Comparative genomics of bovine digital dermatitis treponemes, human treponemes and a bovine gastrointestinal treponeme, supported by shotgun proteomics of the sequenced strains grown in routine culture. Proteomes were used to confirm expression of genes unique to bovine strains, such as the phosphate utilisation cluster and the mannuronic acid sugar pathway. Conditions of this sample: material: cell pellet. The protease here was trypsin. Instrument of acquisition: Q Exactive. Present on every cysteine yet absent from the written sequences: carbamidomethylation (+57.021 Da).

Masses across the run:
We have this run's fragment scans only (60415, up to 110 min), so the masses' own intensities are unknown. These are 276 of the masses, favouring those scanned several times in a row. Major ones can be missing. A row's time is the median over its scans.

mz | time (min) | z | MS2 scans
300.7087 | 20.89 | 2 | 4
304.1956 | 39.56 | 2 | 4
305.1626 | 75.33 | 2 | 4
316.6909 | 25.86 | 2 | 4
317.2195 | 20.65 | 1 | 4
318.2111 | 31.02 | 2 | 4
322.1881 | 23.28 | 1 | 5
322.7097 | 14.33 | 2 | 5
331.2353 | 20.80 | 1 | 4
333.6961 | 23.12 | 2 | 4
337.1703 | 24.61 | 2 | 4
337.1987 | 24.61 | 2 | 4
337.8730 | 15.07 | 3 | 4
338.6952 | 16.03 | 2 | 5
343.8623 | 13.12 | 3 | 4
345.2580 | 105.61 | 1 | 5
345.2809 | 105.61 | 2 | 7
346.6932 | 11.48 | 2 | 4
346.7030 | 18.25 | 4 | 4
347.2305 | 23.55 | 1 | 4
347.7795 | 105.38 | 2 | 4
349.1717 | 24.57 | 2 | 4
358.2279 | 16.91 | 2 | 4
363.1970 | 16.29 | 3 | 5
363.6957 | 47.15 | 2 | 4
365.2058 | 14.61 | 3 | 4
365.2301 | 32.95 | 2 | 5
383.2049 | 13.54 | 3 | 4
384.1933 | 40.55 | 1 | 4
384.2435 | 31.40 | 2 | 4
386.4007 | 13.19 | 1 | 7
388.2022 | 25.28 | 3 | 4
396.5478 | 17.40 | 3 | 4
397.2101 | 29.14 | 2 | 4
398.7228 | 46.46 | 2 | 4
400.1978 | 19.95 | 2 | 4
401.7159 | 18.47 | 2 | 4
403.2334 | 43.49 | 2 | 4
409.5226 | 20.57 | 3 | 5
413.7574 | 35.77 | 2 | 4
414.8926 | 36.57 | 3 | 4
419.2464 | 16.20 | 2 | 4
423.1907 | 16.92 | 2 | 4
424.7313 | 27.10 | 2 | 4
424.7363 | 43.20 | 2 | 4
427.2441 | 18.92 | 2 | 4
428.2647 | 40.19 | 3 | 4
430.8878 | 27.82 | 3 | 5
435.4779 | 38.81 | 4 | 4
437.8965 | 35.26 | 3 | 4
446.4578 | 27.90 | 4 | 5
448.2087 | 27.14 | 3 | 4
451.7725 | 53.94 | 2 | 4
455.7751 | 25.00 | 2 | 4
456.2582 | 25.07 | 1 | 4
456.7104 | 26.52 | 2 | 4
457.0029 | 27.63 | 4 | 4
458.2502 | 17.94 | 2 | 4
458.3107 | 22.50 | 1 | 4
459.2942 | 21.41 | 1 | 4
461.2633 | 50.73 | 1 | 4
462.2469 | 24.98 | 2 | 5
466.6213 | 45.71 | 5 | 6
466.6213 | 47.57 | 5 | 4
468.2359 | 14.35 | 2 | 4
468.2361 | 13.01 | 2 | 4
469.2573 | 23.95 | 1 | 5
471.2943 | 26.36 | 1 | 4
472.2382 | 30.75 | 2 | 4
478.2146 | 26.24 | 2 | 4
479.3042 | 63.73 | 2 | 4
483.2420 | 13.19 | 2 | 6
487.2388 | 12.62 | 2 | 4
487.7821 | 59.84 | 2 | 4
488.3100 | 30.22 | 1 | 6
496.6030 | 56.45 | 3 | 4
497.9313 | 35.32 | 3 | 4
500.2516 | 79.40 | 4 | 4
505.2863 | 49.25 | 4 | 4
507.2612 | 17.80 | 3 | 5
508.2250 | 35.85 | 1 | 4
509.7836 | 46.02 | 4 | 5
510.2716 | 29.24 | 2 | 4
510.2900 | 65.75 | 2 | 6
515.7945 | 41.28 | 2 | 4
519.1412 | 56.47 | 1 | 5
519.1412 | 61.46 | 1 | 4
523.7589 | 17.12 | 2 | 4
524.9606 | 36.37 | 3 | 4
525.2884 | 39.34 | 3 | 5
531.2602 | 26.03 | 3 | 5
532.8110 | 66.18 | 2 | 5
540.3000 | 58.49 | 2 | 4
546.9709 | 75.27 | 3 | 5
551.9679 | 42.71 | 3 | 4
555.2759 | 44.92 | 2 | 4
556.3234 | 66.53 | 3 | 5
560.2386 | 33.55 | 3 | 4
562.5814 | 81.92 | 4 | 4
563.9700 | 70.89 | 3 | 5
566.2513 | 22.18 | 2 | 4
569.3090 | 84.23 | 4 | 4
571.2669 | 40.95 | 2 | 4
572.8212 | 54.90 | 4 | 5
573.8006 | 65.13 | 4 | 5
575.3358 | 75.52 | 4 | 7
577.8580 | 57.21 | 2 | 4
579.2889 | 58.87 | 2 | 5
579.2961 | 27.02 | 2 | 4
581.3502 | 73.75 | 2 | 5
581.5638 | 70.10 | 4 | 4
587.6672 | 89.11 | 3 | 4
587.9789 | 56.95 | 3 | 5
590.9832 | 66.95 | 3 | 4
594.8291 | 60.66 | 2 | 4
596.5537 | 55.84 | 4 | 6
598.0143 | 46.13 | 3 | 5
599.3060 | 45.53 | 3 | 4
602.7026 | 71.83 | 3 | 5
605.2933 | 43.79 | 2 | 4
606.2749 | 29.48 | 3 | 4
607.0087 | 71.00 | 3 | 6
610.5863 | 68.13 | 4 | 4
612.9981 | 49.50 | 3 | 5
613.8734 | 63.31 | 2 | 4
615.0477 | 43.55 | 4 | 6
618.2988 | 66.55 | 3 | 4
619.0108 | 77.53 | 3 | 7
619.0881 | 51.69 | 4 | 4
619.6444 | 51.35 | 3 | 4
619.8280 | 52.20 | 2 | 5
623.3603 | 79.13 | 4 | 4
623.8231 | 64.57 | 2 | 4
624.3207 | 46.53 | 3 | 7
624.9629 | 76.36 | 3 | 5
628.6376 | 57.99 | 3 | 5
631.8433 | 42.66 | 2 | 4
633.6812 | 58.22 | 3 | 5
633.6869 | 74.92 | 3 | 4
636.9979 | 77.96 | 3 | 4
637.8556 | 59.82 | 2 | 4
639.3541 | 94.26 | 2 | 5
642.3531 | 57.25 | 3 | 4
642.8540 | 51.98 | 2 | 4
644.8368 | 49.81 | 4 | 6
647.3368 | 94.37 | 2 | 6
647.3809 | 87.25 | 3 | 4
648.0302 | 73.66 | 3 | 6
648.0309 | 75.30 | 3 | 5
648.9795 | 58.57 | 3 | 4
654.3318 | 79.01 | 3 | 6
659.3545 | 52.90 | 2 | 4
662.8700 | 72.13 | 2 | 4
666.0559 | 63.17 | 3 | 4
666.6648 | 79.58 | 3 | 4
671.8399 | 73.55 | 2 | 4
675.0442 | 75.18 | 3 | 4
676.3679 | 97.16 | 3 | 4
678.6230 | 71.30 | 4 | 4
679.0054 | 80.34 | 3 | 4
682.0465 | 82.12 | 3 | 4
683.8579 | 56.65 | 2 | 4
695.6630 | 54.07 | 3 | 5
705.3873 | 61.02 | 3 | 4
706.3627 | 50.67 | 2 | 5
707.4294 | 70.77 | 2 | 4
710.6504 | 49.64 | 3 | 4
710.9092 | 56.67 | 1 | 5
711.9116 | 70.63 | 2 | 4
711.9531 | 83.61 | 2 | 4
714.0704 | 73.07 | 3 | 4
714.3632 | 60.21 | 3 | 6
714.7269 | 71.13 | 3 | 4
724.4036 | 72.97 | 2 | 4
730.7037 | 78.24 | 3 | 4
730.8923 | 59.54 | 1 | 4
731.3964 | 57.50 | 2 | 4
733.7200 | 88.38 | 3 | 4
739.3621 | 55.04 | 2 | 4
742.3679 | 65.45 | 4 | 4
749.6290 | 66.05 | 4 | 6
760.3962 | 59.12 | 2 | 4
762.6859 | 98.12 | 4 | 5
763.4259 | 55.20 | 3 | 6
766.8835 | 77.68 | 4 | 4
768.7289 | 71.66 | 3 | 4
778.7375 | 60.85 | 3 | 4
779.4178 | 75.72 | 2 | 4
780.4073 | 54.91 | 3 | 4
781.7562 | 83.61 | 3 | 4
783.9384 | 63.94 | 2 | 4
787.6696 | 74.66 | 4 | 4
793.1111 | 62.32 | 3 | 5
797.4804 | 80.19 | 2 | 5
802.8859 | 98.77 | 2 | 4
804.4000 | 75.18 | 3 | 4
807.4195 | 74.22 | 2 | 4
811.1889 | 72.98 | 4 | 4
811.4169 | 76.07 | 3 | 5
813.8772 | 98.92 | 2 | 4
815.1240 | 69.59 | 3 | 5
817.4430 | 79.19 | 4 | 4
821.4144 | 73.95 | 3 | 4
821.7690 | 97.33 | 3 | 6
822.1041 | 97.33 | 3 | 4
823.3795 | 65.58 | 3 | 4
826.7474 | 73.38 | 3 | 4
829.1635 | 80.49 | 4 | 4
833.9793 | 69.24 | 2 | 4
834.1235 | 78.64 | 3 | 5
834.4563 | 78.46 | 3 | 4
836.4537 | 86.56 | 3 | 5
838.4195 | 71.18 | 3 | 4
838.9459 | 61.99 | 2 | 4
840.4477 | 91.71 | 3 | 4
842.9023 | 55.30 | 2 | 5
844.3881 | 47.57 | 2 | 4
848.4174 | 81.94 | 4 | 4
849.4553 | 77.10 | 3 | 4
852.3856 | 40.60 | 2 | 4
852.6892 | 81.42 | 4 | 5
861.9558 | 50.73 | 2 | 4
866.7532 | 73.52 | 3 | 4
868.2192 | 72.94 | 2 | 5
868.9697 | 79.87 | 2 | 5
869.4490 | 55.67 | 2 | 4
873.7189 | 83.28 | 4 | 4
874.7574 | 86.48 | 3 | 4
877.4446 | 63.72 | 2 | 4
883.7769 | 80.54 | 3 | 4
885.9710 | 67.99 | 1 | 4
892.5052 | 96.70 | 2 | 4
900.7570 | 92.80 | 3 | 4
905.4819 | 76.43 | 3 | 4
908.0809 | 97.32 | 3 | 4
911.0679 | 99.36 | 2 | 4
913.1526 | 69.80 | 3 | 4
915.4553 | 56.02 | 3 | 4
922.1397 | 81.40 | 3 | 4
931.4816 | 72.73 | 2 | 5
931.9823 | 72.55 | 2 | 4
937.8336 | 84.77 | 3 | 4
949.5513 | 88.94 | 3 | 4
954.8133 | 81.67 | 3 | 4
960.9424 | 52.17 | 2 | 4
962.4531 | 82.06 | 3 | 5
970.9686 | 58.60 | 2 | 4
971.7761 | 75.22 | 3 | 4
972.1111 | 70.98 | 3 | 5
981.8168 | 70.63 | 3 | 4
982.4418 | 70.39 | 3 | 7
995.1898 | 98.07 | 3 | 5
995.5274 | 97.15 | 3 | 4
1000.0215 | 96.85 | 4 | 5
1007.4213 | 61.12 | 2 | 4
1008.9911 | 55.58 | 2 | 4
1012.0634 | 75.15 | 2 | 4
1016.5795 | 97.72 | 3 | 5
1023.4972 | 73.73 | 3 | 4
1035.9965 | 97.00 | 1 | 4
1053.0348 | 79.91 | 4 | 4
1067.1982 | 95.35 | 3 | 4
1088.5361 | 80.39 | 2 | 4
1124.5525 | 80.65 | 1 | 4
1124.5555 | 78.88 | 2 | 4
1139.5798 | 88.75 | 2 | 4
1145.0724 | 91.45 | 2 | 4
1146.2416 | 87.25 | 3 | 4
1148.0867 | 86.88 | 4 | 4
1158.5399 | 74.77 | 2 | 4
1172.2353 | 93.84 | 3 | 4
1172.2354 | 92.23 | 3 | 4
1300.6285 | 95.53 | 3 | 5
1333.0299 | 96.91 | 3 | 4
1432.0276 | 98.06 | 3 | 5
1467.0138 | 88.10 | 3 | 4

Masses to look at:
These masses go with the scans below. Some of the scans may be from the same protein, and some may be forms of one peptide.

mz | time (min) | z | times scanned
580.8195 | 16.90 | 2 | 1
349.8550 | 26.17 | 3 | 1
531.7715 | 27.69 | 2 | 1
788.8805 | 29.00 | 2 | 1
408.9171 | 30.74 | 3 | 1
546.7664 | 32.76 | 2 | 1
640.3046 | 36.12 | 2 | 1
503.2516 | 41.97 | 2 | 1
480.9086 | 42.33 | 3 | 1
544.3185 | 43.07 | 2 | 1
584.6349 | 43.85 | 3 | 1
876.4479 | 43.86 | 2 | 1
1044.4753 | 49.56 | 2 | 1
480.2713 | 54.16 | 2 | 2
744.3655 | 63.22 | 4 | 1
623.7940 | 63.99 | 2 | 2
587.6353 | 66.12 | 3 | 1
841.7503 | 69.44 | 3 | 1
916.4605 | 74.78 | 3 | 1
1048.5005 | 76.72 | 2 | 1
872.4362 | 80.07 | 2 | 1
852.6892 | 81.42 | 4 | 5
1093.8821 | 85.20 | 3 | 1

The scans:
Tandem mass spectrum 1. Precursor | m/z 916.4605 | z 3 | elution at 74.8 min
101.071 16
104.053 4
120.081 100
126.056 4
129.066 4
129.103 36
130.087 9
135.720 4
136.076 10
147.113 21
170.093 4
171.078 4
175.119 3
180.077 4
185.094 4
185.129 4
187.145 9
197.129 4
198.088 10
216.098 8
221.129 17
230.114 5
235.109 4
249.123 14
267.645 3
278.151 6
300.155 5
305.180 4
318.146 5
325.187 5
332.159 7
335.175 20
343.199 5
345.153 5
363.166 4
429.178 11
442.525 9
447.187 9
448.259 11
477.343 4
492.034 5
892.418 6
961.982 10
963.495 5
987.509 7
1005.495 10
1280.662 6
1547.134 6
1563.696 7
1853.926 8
Peptide: QSFTFTIGTEQNLFKLDDDVIGMK 0.90
Ion assignments:
147.11  y1
278.15  y2
335.18  y3
448.26  y4
892.42  y8
1005.50  y9
1280.66  y11
961.98  y17++
216.10  b2
363.17  b3
129.10  y1-H2O
130.09  y1-NH3
318.15  y3-NH3
198.09  b2-H2O
345.15  b3-H2O
447.19  b4-NH3
101.07  a1
221.13  int(FT-CO)
235.11  int(SF)
249.12  int(FT)
104.05  imm M
120.08  imm F

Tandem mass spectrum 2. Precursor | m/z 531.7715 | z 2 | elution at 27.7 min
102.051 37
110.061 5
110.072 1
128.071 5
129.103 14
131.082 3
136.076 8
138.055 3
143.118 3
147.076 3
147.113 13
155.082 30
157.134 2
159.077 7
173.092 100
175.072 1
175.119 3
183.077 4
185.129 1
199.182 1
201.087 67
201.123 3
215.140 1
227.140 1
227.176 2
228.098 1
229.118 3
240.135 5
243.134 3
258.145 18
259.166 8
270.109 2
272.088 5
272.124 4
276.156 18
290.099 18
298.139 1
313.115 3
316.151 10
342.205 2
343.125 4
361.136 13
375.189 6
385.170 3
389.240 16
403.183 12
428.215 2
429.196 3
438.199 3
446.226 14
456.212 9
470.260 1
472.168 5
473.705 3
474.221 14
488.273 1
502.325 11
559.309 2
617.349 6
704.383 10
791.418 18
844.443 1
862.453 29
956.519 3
Peptide: AEASSDLIEK 0.99
Ion assignments:
147.11  y1
276.16  y2
389.24  y3
502.33  y4
617.35  y5
704.38  y6
791.42  y7
862.45  y8
201.09  b2
272.12  b3
129.10  y1-H2O
258.15  y2-H2O
844.44  y8-H2O
183.08  b2-H2O
173.09  a2
131.08  int(AS-CO)
147.08  int(SS-CO)
159.08  int(AS)
175.07  int(SS)
199.18  int(LI-CO)
201.12  int(DL-CO)
215.14  int(IE-CO)
227.18  int(LI)
229.12  int(DL)
243.13  int(IE)
272.09  int(SSD-H2O)
290.10  int(SSD)
298.14  int(SDL-H2O)
316.15  int(SDL)
342.21  int(DLI)
361.14  int(ASSD)
403.18  int(SSDL)

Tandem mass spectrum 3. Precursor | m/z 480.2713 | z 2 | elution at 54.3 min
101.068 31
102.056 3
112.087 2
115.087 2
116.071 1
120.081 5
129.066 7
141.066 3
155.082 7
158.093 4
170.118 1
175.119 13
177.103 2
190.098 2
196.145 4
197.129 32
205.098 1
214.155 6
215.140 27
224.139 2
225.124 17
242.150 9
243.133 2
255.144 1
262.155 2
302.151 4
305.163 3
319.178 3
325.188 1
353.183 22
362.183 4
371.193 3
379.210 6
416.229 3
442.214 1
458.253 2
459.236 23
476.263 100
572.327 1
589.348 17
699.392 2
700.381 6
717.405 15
Peptide: ELQIPGFR 0.99
Ion assignments:
175.12  y1
379.21  y3
476.26  y4
589.35  y5
717.41  y6
243.13  b2
371.19  b3
158.09  y1-NH3
305.16  y2-NH3
362.18  y3-NH3
458.25  y4-H2O
459.24  y4-NH3
700.38  y6-NH3
225.12  b2-H2O
353.18  b3-H2O
102.06  a1
215.14  a2
155.08  int(PG)
177.10  int(GF-CO)
205.10  int(GF)
214.16  int(LQ-CO)
242.15  int(LQ)
302.15  int(PGF)
112.09  imm R-NH3
120.08  imm F

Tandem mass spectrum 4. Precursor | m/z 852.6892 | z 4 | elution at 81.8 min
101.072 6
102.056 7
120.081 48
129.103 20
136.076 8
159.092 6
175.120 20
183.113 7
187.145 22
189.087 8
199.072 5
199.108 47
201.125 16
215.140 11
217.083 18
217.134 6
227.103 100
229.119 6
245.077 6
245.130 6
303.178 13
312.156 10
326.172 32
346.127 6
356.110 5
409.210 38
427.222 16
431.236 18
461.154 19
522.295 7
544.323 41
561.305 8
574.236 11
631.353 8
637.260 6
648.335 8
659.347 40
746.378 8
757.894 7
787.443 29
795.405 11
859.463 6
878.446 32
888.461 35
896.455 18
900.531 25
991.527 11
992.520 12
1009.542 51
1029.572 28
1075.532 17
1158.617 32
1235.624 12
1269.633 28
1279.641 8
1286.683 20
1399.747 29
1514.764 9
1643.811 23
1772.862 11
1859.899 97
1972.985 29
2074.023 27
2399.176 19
Peptide: KIDGFSFTIPEVTISEEDIQEELKDIQQR 0.99
Ion assignments:
175.12  y1
303.18  y2
431.24  y3
544.32  y4
659.35  y5
787.44  y6
900.53  y7
1029.57  y8
1158.62  y9
1286.68  y10
1399.75  y11
1514.76  y12
757.89  y12++
1643.81  y13
1772.86  y14
1859.90  y15
1972.99  y16
2074.02  y17
2399.18  y20
561.31  b5
648.34  b6
795.41  b7
896.46  b8
1009.54  b9
1235.62  b11
1269.63  y10-NH3
199.11  b4-NH3++
878.45  b8-H2O
991.53  b9-H2O
992.52  b9-NH3
183.11  int(VT-H2O)
187.15  int(TI-CO)
189.09  int(SE-CO)
199.07  int(SE-H2O)
201.13  int(VT)
215.14  int(TI)
217.08  int(SE)
227.10  int(PE)
229.12  int(ID)
245.08  int(ED)
326.17  int(PEV)
346.13  int(SEE)
427.22  int(PEVT)
461.15  int(SEED)
101.07  imm Q
102.06  imm E
120.08  imm F

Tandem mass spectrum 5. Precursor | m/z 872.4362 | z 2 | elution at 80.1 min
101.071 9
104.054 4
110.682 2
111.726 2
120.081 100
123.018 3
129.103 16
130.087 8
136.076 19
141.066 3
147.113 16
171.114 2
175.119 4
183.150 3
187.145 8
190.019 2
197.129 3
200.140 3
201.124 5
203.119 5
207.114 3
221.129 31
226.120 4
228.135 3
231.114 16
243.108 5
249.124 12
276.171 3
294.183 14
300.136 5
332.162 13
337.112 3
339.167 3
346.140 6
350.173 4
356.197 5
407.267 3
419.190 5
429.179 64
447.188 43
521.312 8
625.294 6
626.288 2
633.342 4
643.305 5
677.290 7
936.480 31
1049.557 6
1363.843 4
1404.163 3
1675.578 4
Peptide: [Gln->pyro-Glu]-QSFTFTIGTEQNLFK 0.99
Ion assignments:
147.11  y1
294.18  y2
407.27  y3
521.31  y4
936.48  y8
1049.56  y9
346.14  b3
447.19  b4
129.10  y1-H2O
130.09  y1-NH3
276.17  y2-H2O
429.18  b4-H2O
677.29  b6-H2O
419.19  a4
171.11  int(IG)
200.14  int(NL-CO)
221.13  int(FT-CO)
228.14  int(NL)
231.11  int(FT-H2O)
243.11  int(QN)
249.12  int(FT)
332.16  int(TFT-H2O)
350.17  int(TFT)
356.20  int(QNL)
101.07  imm Q
120.08  imm F

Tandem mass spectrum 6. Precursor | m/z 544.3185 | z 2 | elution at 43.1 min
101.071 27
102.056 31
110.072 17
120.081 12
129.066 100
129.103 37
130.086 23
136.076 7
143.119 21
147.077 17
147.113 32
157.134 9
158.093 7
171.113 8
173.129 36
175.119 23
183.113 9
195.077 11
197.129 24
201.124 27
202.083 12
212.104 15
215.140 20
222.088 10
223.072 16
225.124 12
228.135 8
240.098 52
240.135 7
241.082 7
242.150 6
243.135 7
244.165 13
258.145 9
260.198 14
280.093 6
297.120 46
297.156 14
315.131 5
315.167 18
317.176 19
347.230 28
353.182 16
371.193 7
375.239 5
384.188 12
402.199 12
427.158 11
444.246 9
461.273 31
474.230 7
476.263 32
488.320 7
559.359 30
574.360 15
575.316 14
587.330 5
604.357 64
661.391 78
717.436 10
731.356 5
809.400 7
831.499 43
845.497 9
Relative to scan 3, this peptide measures about 128.09 Da heavier. The peaks in common include scan 3's b2 and b3. Shifted by that mass: that scan's y4 to 604.36 (y5 here), y5 to 717.44 (y6 here), y6 to 845.50 (y7 here).
Peptide: ELQIPGFRK 0.95
Ion assignments:
147.11  y1
604.36  y5
717.44  y6
845.50  y7
243.14  b2
371.19  b3
129.10  y1-H2O
130.09  y1-NH3
587.33  y5-NH3
225.12  b2-H2O
353.18  b3-H2O
102.06  a1
215.14  a2
101.07  imm Q
120.08  imm F
Likely co-fragmented peptide: EQGLSLNSLK, charge 2, m/z 544.80; its peaks: y2 260.20, b3 315.13, y3 347.23, y4 461.27, y5 574.36, y6 661.39, y8 831.50

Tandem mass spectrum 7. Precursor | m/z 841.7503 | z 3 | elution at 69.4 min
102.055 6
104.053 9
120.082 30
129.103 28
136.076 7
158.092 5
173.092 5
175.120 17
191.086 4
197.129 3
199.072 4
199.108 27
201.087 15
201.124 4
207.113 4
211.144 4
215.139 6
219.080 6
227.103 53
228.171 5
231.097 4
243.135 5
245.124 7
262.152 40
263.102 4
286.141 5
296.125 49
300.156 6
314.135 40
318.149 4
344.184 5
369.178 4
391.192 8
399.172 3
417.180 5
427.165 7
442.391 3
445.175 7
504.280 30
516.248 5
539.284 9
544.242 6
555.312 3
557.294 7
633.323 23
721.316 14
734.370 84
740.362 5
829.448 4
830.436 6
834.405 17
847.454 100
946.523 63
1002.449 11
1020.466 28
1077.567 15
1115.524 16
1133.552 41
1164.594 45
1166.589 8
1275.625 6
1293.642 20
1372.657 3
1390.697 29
Peptide: EAVKENSFDLPESMVLTELESR 0.99
Ion assignments:
175.12  y1
262.15  y2
391.19  y3
504.28  y4
633.32  y5
734.37  y6
847.45  y7
946.52  y8
1077.57  y9
539.28  y9++
1164.59  y10
1293.64  y11
1390.70  y12
201.09  b2
300.16  b3
557.29  b5
1020.47  b9
1133.55  b10
158.09  y1-NH3
245.12  y2-NH3
829.45  y7-H2O
830.44  y7-NH3
1275.63  y11-H2O
740.36  b7-H2O
1002.45  b9-H2O
102.06  a1
173.09  a2
191.09  int(SM-CO)
197.13  int(LT-H2O)
199.11  int(PE-CO)
211.14  int(LP)
215.14  int(LT)
219.08  int(SM)
227.10  int(PE)
228.17  int(VK)
231.10  int(TE)
243.14  int(EL)
263.10  int(FD)
296.13  int(PES-H2O)
314.14  int(PES)
318.15  int(SMV)
344.18  int(LTE)
445.18  int(PESM)
544.24  int(PESMV)
104.05  imm M
120.08  imm F

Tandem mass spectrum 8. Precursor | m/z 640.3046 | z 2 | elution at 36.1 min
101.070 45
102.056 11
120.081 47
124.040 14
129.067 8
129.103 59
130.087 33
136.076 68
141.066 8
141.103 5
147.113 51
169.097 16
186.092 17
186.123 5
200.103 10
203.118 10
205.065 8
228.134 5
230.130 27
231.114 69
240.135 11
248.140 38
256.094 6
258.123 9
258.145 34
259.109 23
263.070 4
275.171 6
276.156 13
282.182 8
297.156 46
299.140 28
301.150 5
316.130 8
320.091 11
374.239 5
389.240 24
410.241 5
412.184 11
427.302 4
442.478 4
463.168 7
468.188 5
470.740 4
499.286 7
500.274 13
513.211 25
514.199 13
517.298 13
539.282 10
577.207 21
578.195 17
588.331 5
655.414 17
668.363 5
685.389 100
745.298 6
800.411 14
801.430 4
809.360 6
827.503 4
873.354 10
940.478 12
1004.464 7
Peptide: QFGM[Oxidation]DPAQLEK 0.99
Ion assignments:
147.11  y1
276.16  y2
389.24  y3
517.30  y4
588.33  y5
685.39  y6
800.41  y7
1004.46  b9
129.10  y1-H2O
130.09  y1-NH3
258.15  y2-H2O
499.29  y4-H2O
500.27  y4-NH3
668.36  y6-NH3
940.48  y9-CH4SO
258.12  b2-H2O
259.11  b2-NH3
316.13  b3-NH3
463.17  b4-NH3
577.21  b5-H2O
578.20  b5-NH3
745.30  b7-H2O
873.35  b8-H2O
101.07  a1
248.14  a2
141.10  int(PA-CO)
169.10  int(PA)
200.10  int(AQ)
205.07  int(GM[Oxidation])
263.07  int(M[Oxidation]D)
297.16  int(PAQ)
320.09  int(GM[Oxidation]D)
410.24  int(PAQL)
412.18  int(DPAQ)
539.28  int(PAQLE)
102.06  imm E
120.08  imm F

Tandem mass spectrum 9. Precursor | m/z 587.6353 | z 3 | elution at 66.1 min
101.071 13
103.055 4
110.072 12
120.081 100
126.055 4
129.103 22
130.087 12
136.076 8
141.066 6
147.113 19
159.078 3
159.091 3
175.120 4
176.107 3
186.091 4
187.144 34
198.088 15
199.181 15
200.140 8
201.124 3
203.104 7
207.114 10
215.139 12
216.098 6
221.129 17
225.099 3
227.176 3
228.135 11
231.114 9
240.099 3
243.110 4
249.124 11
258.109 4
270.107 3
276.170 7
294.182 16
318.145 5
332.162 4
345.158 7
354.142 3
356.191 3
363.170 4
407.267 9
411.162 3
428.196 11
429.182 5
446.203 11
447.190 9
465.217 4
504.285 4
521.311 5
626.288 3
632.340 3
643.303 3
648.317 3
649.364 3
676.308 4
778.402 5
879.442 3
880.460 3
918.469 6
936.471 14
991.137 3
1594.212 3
Compared with scan 5, the neutral mass is about 17.03 Da heavier. The peaks in common include that scan's y1, y2, y3, y4 and y8. Moved by the same mass: that scan's b3 to 363.17.
Peptide: QSFTFTIGTEQNLFK 0.99
Ion assignments:
147.11  y1
294.18  y2
407.27  y3
521.31  y4
649.36  y5
778.40  y6
879.44  y7
936.47  y8
216.10  b2
363.17  b3
129.10  y1-H2O
130.09  y1-NH3
276.17  y2-H2O
504.29  y4-NH3
632.34  y5-NH3
918.47  y8-H2O
198.09  b2-H2O
345.16  b3-H2O
446.20  b4-H2O
447.19  b4-NH3
101.07  a1
141.07  int(GT-H2O)
159.08  int(GT)
187.14  int(TI-CO)
200.14  int(NL-CO)
215.14  int(TI)
221.13  int(FT-CO)
228.14  int(NL)
231.11  int(FT-H2O)
240.10  int(EQ-H2O)
243.11  int(QN)
249.12  int(FT)
258.11  int(EQ)
356.19  int(QNL)
120.08  imm F

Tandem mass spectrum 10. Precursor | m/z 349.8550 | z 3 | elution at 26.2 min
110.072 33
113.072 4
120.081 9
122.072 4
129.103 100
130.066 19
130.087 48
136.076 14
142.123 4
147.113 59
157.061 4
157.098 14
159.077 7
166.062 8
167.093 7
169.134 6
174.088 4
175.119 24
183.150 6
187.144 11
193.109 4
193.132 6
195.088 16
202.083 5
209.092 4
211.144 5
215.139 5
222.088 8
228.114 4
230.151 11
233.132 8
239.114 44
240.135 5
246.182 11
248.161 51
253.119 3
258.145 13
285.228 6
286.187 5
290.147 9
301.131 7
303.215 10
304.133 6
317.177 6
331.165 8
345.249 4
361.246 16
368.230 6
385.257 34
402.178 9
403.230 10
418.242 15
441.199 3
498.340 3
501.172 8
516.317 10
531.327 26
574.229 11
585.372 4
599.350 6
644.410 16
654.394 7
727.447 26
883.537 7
Peptide: THYDGIITK 0.99
Ion assignments:
147.11  y1
248.16  y2
361.25  y3
239.11  b2
402.18  b3
574.23  b5
129.10  y1-H2O
130.09  y1-NH3
230.15  y2-H2O
110.07  imm H
136.08  imm Y
Likely co-fragmented peptide: TGVM[Oxidation]LIDRK, charge 3, m/z 350.20; its peaks: b2 159.08, b3 258.15, y2 303.22, y3 418.24, y4 531.33, y5 644.41

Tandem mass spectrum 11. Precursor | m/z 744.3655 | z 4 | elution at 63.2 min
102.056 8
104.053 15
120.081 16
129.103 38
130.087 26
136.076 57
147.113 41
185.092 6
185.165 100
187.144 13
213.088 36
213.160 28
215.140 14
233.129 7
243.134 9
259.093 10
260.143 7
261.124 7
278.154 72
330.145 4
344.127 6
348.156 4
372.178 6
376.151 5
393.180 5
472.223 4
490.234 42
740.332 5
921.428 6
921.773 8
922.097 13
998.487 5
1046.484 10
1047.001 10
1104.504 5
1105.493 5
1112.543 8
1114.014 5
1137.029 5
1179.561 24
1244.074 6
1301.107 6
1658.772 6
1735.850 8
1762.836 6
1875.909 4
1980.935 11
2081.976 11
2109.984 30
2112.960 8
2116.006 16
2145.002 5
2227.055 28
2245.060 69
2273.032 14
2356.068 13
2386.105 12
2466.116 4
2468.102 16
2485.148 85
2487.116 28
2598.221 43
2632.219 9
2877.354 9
Peptide: VLEEIFRDANEYERPLPYSYPDMK 0.90
Ion assignments:
147.11  y1
278.15  y2
393.18  y3
490.23  y4
740.33  y6
921.43  y22+++
213.16  b2
129.10  y1-H2O
130.09  y1-NH3
260.14  y2-H2O
261.12  y2-NH3
376.15  y3-NH3
472.22  y4-H2O
1114.01  y18-NH3++
185.17  a2
185.09  int(PD-CO)
213.09  int(PD)
215.14  int(LE-CO)
243.13  int(LE)
259.09  int(EE)
330.15  int(PYS-H2O)
344.13  int(PDM)
348.16  int(PYS)
372.18  int(LEE)
102.06  imm E
104.05  imm M
120.08  imm F
136.08  imm Y

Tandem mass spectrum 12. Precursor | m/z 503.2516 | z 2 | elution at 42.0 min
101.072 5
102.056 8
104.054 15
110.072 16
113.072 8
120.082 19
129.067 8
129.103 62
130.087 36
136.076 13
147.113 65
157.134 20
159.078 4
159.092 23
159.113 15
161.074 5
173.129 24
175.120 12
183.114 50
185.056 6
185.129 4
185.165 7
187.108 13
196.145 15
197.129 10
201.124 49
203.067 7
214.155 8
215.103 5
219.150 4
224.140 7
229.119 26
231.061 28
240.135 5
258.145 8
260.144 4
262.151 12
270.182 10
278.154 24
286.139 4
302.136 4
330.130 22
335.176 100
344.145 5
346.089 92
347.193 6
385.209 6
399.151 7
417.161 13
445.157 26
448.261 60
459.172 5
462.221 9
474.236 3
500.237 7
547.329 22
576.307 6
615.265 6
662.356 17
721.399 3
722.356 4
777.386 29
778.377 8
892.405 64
Against scan 1, the neutral mass is about 1741.87 Da lighter. Recurring here: scan 1's y1, y2, y3, y4 and y8.
Peptide: LDDDVIGMK 0.90; alternatively IDDDVIGMK 0.10
Ion assignments (first sequence):
147.11  y1
278.15  y2
335.18  y3
448.26  y4
547.33  y5
662.36  y6
777.39  y7
892.41  y8
229.12  b2
344.15  b3
459.17  b4
129.10  y1-H2O
130.09  y1-NH3
260.14  y2-H2O
201.12  a2
187.11  int(DV-CO)
203.07  int(DD-CO)
215.10  int(DV)
231.06  int(DD)
270.18  int(VIG)
330.13  int(DDV)
346.09  int(DDD)
385.21  int(DVIG)
445.16  int(DDDV)
104.05  imm M

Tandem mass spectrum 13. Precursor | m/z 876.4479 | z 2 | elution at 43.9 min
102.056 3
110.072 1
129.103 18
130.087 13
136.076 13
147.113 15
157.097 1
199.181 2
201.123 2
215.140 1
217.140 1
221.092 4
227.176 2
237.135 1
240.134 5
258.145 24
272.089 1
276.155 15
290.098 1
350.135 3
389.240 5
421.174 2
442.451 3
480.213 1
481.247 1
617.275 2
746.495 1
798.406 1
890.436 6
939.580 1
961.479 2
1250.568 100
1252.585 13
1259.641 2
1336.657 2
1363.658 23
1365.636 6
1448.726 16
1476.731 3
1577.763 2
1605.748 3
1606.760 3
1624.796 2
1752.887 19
Against scan 2, this peptide measures about 689.35 Da heavier. Shared peaks include that scan's y1, y2 and y3. Moved by the same mass: that scan's b2 to 890.44 (b8 here), b3 to 961.48 (b9 here).
Peptide: YGEALRAEASSDLIEK 0.99
Ion assignments:
147.11  y1
276.16  y2
389.24  y3
221.09  b2
350.14  b3
421.17  b4
890.44  b8
961.48  b9
481.25  b9++
1250.57  b12
1363.66  b13
1476.73  b14
129.10  y1-H2O
130.09  y1-NH3
258.15  y2-H2O
617.28  b12-NH3++
199.18  int(LI-CO)
227.18  int(LI)
272.09  int(SSD-H2O)
290.10  int(SSD)
102.06  imm E
136.08  imm Y

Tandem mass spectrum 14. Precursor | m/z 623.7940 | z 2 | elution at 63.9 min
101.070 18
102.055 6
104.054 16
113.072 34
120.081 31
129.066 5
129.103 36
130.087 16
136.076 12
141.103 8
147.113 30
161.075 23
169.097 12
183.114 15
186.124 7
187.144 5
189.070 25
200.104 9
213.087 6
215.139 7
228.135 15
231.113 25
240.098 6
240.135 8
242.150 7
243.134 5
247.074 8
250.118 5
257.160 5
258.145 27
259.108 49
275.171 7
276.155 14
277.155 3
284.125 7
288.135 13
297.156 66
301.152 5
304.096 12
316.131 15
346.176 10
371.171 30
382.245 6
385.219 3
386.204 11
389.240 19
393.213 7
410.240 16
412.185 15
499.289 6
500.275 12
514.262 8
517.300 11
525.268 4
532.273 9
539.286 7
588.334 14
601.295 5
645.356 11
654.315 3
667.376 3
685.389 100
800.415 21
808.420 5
Against scan 8, this peptide measures about 33.02 Da lighter. Shared peaks include that scan's y1, y2, y3, y4, y5, y6 and y7.
Peptide: [Gln->pyro-Glu]-QFGMDPAQLEK 0.99
Ion assignments:
147.11  y1
276.16  y2
389.24  y3
517.30  y4
588.33  y5
685.39  y6
800.42  y7
259.11  b2
316.13  b3
129.10  y1-H2O
130.09  y1-NH3
258.15  y2-H2O
499.29  y4-H2O
500.28  y4-NH3
667.38  y6-H2O
231.11  a2
288.14  a3
141.10  int(PA-CO)
161.08  int(GM-CO)
169.10  int(PA)
189.07  int(GM)
200.10  int(AQ)
213.09  int(DP)
215.14  int(LE-CO)
242.15  int(QL)
243.13  int(LE)
247.07  int(MD)
284.13  int(DPA)
297.16  int(PAQ)
304.10  int(GMD)
410.24  int(PAQL)
412.19  int(DPAQ)
539.29  int(PAQLE)
101.07  imm Q
102.06  imm E
104.05  imm M
120.08  imm F

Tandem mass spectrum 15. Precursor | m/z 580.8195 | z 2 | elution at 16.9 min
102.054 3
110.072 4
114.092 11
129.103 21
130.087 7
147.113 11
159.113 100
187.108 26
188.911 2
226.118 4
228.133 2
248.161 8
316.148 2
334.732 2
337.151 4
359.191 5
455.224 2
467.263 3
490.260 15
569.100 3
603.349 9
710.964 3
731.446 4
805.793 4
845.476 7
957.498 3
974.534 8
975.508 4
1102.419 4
Peptide: SVENKLNQTK 0.99
Ion assignments:
147.11  y1
248.16  y2
490.26  y4
603.35  y5
731.45  y6
845.48  y7
974.53  y8
187.11  b2
316.15  b3
129.10  y1-H2O
130.09  y1-NH3
359.19  y3-NH3
957.50  y8-NH3
159.11  a2
228.13  int(LN)
102.05  imm E

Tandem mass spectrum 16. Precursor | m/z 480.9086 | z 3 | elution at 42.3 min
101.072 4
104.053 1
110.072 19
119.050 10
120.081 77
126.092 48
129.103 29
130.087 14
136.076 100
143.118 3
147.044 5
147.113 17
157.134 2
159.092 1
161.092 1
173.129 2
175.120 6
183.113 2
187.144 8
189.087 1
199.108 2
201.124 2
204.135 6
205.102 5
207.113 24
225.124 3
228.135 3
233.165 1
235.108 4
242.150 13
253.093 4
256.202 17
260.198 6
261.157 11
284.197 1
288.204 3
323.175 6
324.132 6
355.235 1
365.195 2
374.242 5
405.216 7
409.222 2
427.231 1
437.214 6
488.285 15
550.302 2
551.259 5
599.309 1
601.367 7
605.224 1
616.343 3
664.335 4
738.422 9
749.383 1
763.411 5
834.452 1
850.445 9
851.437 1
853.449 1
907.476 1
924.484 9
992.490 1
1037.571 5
Peptide: FSTLQDMKDDIK 0.90
Ion assignments:
147.11  y1
260.20  y2
749.38  y6
235.11  b2
129.10  y1-H2O
130.09  y1-NH3
207.11  a2
101.07  imm Q
104.05  imm M
120.08  imm F

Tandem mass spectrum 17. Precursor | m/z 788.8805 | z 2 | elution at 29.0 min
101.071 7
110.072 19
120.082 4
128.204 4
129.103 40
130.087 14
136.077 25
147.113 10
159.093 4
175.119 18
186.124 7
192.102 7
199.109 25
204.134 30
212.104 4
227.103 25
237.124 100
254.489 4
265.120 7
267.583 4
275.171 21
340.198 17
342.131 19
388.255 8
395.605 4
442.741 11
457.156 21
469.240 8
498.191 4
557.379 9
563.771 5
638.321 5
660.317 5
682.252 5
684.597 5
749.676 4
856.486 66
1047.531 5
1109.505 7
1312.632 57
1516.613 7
Peptide: TYPEDDPNKELAGK 0.90
Ion assignments:
147.11  y1
204.13  y2
275.17  y3
388.26  y4
856.49  y8
1312.63  y12
265.12  b2
129.10  y1-H2O
130.09  y1-NH3
186.12  y2-H2O
237.12  a2
199.11  int(PE-CO)
212.10  int(PN)
227.10  int(PE)
340.20  int(PNK)
342.13  int(PED)
457.16  int(PEDD)
469.24  int(PNKE)
136.08  imm Y

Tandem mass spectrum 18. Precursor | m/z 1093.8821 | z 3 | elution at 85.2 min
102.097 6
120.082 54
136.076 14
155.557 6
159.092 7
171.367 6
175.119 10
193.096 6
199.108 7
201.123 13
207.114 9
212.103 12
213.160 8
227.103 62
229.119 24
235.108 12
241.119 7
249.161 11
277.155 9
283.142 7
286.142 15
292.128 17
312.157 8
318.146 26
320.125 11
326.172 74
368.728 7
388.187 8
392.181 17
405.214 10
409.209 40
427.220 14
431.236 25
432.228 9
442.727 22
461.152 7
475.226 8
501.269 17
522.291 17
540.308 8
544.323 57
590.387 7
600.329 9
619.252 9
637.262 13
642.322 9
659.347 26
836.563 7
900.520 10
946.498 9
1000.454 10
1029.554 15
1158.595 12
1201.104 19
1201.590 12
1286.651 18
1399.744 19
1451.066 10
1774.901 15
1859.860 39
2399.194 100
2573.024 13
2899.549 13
Compared with scan 4, this peptide measures about 128.10 Da lighter. Recurring here: scan 4's y3, y4, y5, y7, y8, y9, y11 and y20.
Peptide: IDGFSFTIPEVTISEEDIQEELKDIQQR 0.90
Ion assignments:
175.12  y1
431.24  y3
544.32  y4
659.35  y5
900.52  y7
1029.55  y8
1158.60  y9
1286.65  y10
1399.74  y11
2399.19  y20
229.12  b2
286.14  b3
642.32  y5-NH3
201.12  a2
292.13  int(GFS)
320.13  int(DGF)
326.17  int(PEV)
427.22  int(PEVT)
461.15  int(SEED)
120.08  imm F

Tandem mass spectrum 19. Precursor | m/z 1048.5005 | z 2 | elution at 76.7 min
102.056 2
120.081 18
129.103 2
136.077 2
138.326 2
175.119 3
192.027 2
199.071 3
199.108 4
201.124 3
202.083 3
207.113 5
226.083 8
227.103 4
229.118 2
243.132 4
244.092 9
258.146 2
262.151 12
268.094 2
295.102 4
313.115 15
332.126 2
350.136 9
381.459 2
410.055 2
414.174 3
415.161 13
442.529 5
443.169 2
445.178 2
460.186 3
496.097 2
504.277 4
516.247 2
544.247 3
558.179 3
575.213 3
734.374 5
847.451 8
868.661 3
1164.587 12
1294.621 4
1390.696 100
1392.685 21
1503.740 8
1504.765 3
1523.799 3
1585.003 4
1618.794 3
Relative to scan 7, this peptide measures about 427.24 Da lighter. Recurring here: that scan's y1, y2, y4, y6, y7, y10 and y12.
Peptide: ENSFDLPESMVLTELESR 0.99
Ion assignments:
175.12  y1
262.15  y2
504.28  y4
734.37  y6
847.45  y7
1164.59  y10
1390.70  y12
1618.79  y14
244.09  b2
226.08  b2-H2O
313.12  b3-H2O
460.19  b4-H2O
575.21  b5-H2O
102.06  a1
199.11  int(PE-CO)
201.12  int(DL-CO)
202.08  int(NS)
227.10  int(PE)
229.12  int(DL)
243.13  int(EL)
332.13  int(SFD-H2O)
350.14  int(SFD)
445.18  int(PESM)
544.25  int(PESMV)
120.08  imm F

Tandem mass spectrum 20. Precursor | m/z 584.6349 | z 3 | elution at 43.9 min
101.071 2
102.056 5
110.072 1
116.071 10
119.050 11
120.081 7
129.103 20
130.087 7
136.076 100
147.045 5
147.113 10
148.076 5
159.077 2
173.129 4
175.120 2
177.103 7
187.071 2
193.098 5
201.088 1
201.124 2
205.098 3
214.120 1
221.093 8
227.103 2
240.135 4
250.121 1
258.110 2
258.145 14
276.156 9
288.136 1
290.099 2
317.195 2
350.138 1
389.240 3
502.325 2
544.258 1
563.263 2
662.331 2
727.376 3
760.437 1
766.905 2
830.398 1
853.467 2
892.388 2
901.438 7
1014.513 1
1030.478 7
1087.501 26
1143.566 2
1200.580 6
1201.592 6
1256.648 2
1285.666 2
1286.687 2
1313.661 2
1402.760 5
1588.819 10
The same neutral mass as scan 13, at another charge and at about the same time. Recurring here: that scan's b2, b3, y1, y2 and y3.
Peptide: YGEALRAEASSDLIEK 0.90
Ion assignments:
147.11  y1
276.16  y2
389.24  y3
502.33  y4
1402.76  y13
1588.82  y15
221.09  b2
350.14  b3
129.10  y1-H2O
130.09  y1-NH3
258.15  y2-H2O
193.10  a2
159.08  int(AS)
187.07  int(GE)
201.09  int(EA)
258.11  int(GEA)
290.10  int(SSD)
102.06  imm E
136.08  imm Y

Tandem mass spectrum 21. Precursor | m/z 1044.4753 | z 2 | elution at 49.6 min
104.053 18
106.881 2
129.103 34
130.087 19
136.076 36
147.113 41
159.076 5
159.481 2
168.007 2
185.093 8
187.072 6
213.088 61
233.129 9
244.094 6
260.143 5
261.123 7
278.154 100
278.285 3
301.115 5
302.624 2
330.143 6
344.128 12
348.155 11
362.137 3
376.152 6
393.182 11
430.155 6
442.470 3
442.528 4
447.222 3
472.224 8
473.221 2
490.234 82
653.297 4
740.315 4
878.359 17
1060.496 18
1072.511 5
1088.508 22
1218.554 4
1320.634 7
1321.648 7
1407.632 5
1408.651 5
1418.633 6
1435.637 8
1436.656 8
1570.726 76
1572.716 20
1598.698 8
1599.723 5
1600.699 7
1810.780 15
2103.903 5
Relative to scan 11, this peptide measures about 886.50 Da lighter. The peaks in common include that scan's y1, y2, y3, y4 and y6.
Peptide: DANEYERPLPYSYPDMK 0.99
Ion assignments:
147.11  y1
278.15  y2
393.18  y3
490.23  y4
653.30  y5
740.32  y6
187.07  b2
301.12  b3
430.16  b4
878.36  b7
1088.51  b9
1435.64  b12
1598.70  b13
1810.78  b15
129.10  y1-H2O
130.09  y1-NH3
260.14  y2-H2O
261.12  y2-NH3
376.15  y3-NH3
472.22  y4-H2O
1418.63  b12-NH3
159.08  a2
1570.73  a13
185.09  int(PD-CO)
213.09  int(PD)
244.09  int(NE)
330.14  int(PYS-H2O)
344.13  int(PDM)
348.16  int(PYS)
104.05  imm M
136.08  imm Y

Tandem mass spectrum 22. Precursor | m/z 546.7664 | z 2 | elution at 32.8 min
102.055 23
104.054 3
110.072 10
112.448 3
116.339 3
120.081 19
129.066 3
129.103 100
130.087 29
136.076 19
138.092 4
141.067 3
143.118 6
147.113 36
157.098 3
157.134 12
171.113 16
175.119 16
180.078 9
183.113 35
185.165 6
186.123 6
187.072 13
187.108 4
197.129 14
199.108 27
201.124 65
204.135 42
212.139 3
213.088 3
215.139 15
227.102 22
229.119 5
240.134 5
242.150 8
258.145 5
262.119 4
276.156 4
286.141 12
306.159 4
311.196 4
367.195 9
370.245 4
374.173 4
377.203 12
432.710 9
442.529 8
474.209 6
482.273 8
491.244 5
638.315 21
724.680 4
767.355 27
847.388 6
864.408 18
Peptide: EVPEFNTEK 0.99
Ion assignments:
147.11  y1
276.16  y2
377.20  y3
491.24  y4
638.32  y5
767.36  y6
864.41  y7
432.71  y7++
229.12  b2
129.10  y1-H2O
130.09  y1-NH3
258.15  y2-H2O
847.39  y7-NH3
102.06  a1
201.12  a2
374.17  int(PEF)
120.08  imm F

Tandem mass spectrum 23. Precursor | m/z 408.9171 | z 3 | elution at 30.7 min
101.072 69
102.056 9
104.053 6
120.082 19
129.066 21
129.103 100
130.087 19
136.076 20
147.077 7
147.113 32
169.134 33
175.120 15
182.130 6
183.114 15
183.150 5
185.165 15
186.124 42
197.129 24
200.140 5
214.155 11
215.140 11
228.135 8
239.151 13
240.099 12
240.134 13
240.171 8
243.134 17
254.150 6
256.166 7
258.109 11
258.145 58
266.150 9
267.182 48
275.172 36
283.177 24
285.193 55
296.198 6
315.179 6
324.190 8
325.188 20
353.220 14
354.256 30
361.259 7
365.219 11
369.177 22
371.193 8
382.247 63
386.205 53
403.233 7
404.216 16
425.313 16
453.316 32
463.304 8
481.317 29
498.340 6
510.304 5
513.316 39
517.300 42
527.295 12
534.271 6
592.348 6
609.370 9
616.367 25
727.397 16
Peptide: GKVPVQVLEQK 0.99
Ion assignments:
147.11  y1
275.17  y2
404.22  y3
517.30  y4
616.37  y5
186.12  b2
285.19  b3
382.25  b4
481.32  b5
609.37  b6
129.10  y1-H2O
130.09  y1-NH3
258.15  y2-NH3
386.21  y3-H2O
727.40  y6-NH3
267.18  b3-H2O
365.22  b4-NH3
183.11  b4-NH3++
463.30  b5-H2O
592.35  b6-NH3
169.13  int(VP-CO)
197.13  int(VP)
200.14  int(VQ-CO)
215.14  int(LE-CO)
228.14  int(VQ)
240.10  int(EQ-H2O)
243.13  int(LE)
258.11  int(EQ)
296.20  int(VPV)
325.19  int(PVQ)
371.19  int(LEQ)
101.07  imm Q
102.06  imm E

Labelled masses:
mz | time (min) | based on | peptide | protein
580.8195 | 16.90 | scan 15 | SVENKLNQTK | tig
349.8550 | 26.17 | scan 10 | THYDGIITK | tig
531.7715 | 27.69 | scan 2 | AEASSDLIEK | tig
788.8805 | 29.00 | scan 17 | TYPEDDPNKELAGK | tig
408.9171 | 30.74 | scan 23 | GKVPVQVLEQK | tig
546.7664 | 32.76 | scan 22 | EVPEFNTEK | tig
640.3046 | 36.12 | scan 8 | QFGM[Oxidation]DPAQLEK | tig
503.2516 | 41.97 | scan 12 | LDDDVIGMK | tig
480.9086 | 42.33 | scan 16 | FSTLQDMKDDIK | tig
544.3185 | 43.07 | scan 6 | ELQIPGFRK | tig
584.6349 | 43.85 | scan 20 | YGEALRAEASSDLIEK | tig
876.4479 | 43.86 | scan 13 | YGEALRAEASSDLIEK | tig
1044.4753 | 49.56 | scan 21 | DANEYERPLPYSYPDMK | tig
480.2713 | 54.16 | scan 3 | ELQIPGFR | tig
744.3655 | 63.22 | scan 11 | VLEEIFRDANEYERPLPYSYPDMK | tig
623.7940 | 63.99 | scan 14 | [Gln->pyro-Glu]-QFGMDPAQLEK | tig
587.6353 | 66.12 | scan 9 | QSFTFTIGTEQNLFK | tig
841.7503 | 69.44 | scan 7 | EAVKENSFDLPESMVLTELESR | tig
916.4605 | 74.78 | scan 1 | QSFTFTIGTEQNLFKLDDDVIGMK | tig
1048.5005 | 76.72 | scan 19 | ENSFDLPESMVLTELESR | tig
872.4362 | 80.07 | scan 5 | [Gln->pyro-Glu]-QSFTFTIGTEQNLFK | tig
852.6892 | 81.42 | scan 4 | KIDGFSFTIPEVTISEEDIQEELKDIQQR | tig
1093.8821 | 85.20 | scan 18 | IDGFSFTIPEVTISEEDIQEELKDIQQR | tig

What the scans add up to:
- Scans 1, 2, 3, 4, 5, 6, 7, 8, 9, 10, 11, 12, 13, 14, 15, 16, 17, 18, 19, 20, 21, 22 and 23: 20 peptides of Trigger factor (tig, A0AAE6M8H5, Treponema phagedenis). These scans cover residues 34-42, 46-114, 132-160, 199-222, 232-245, 276-287, 293-302, 309-330 and 337-347 of its 463 residues.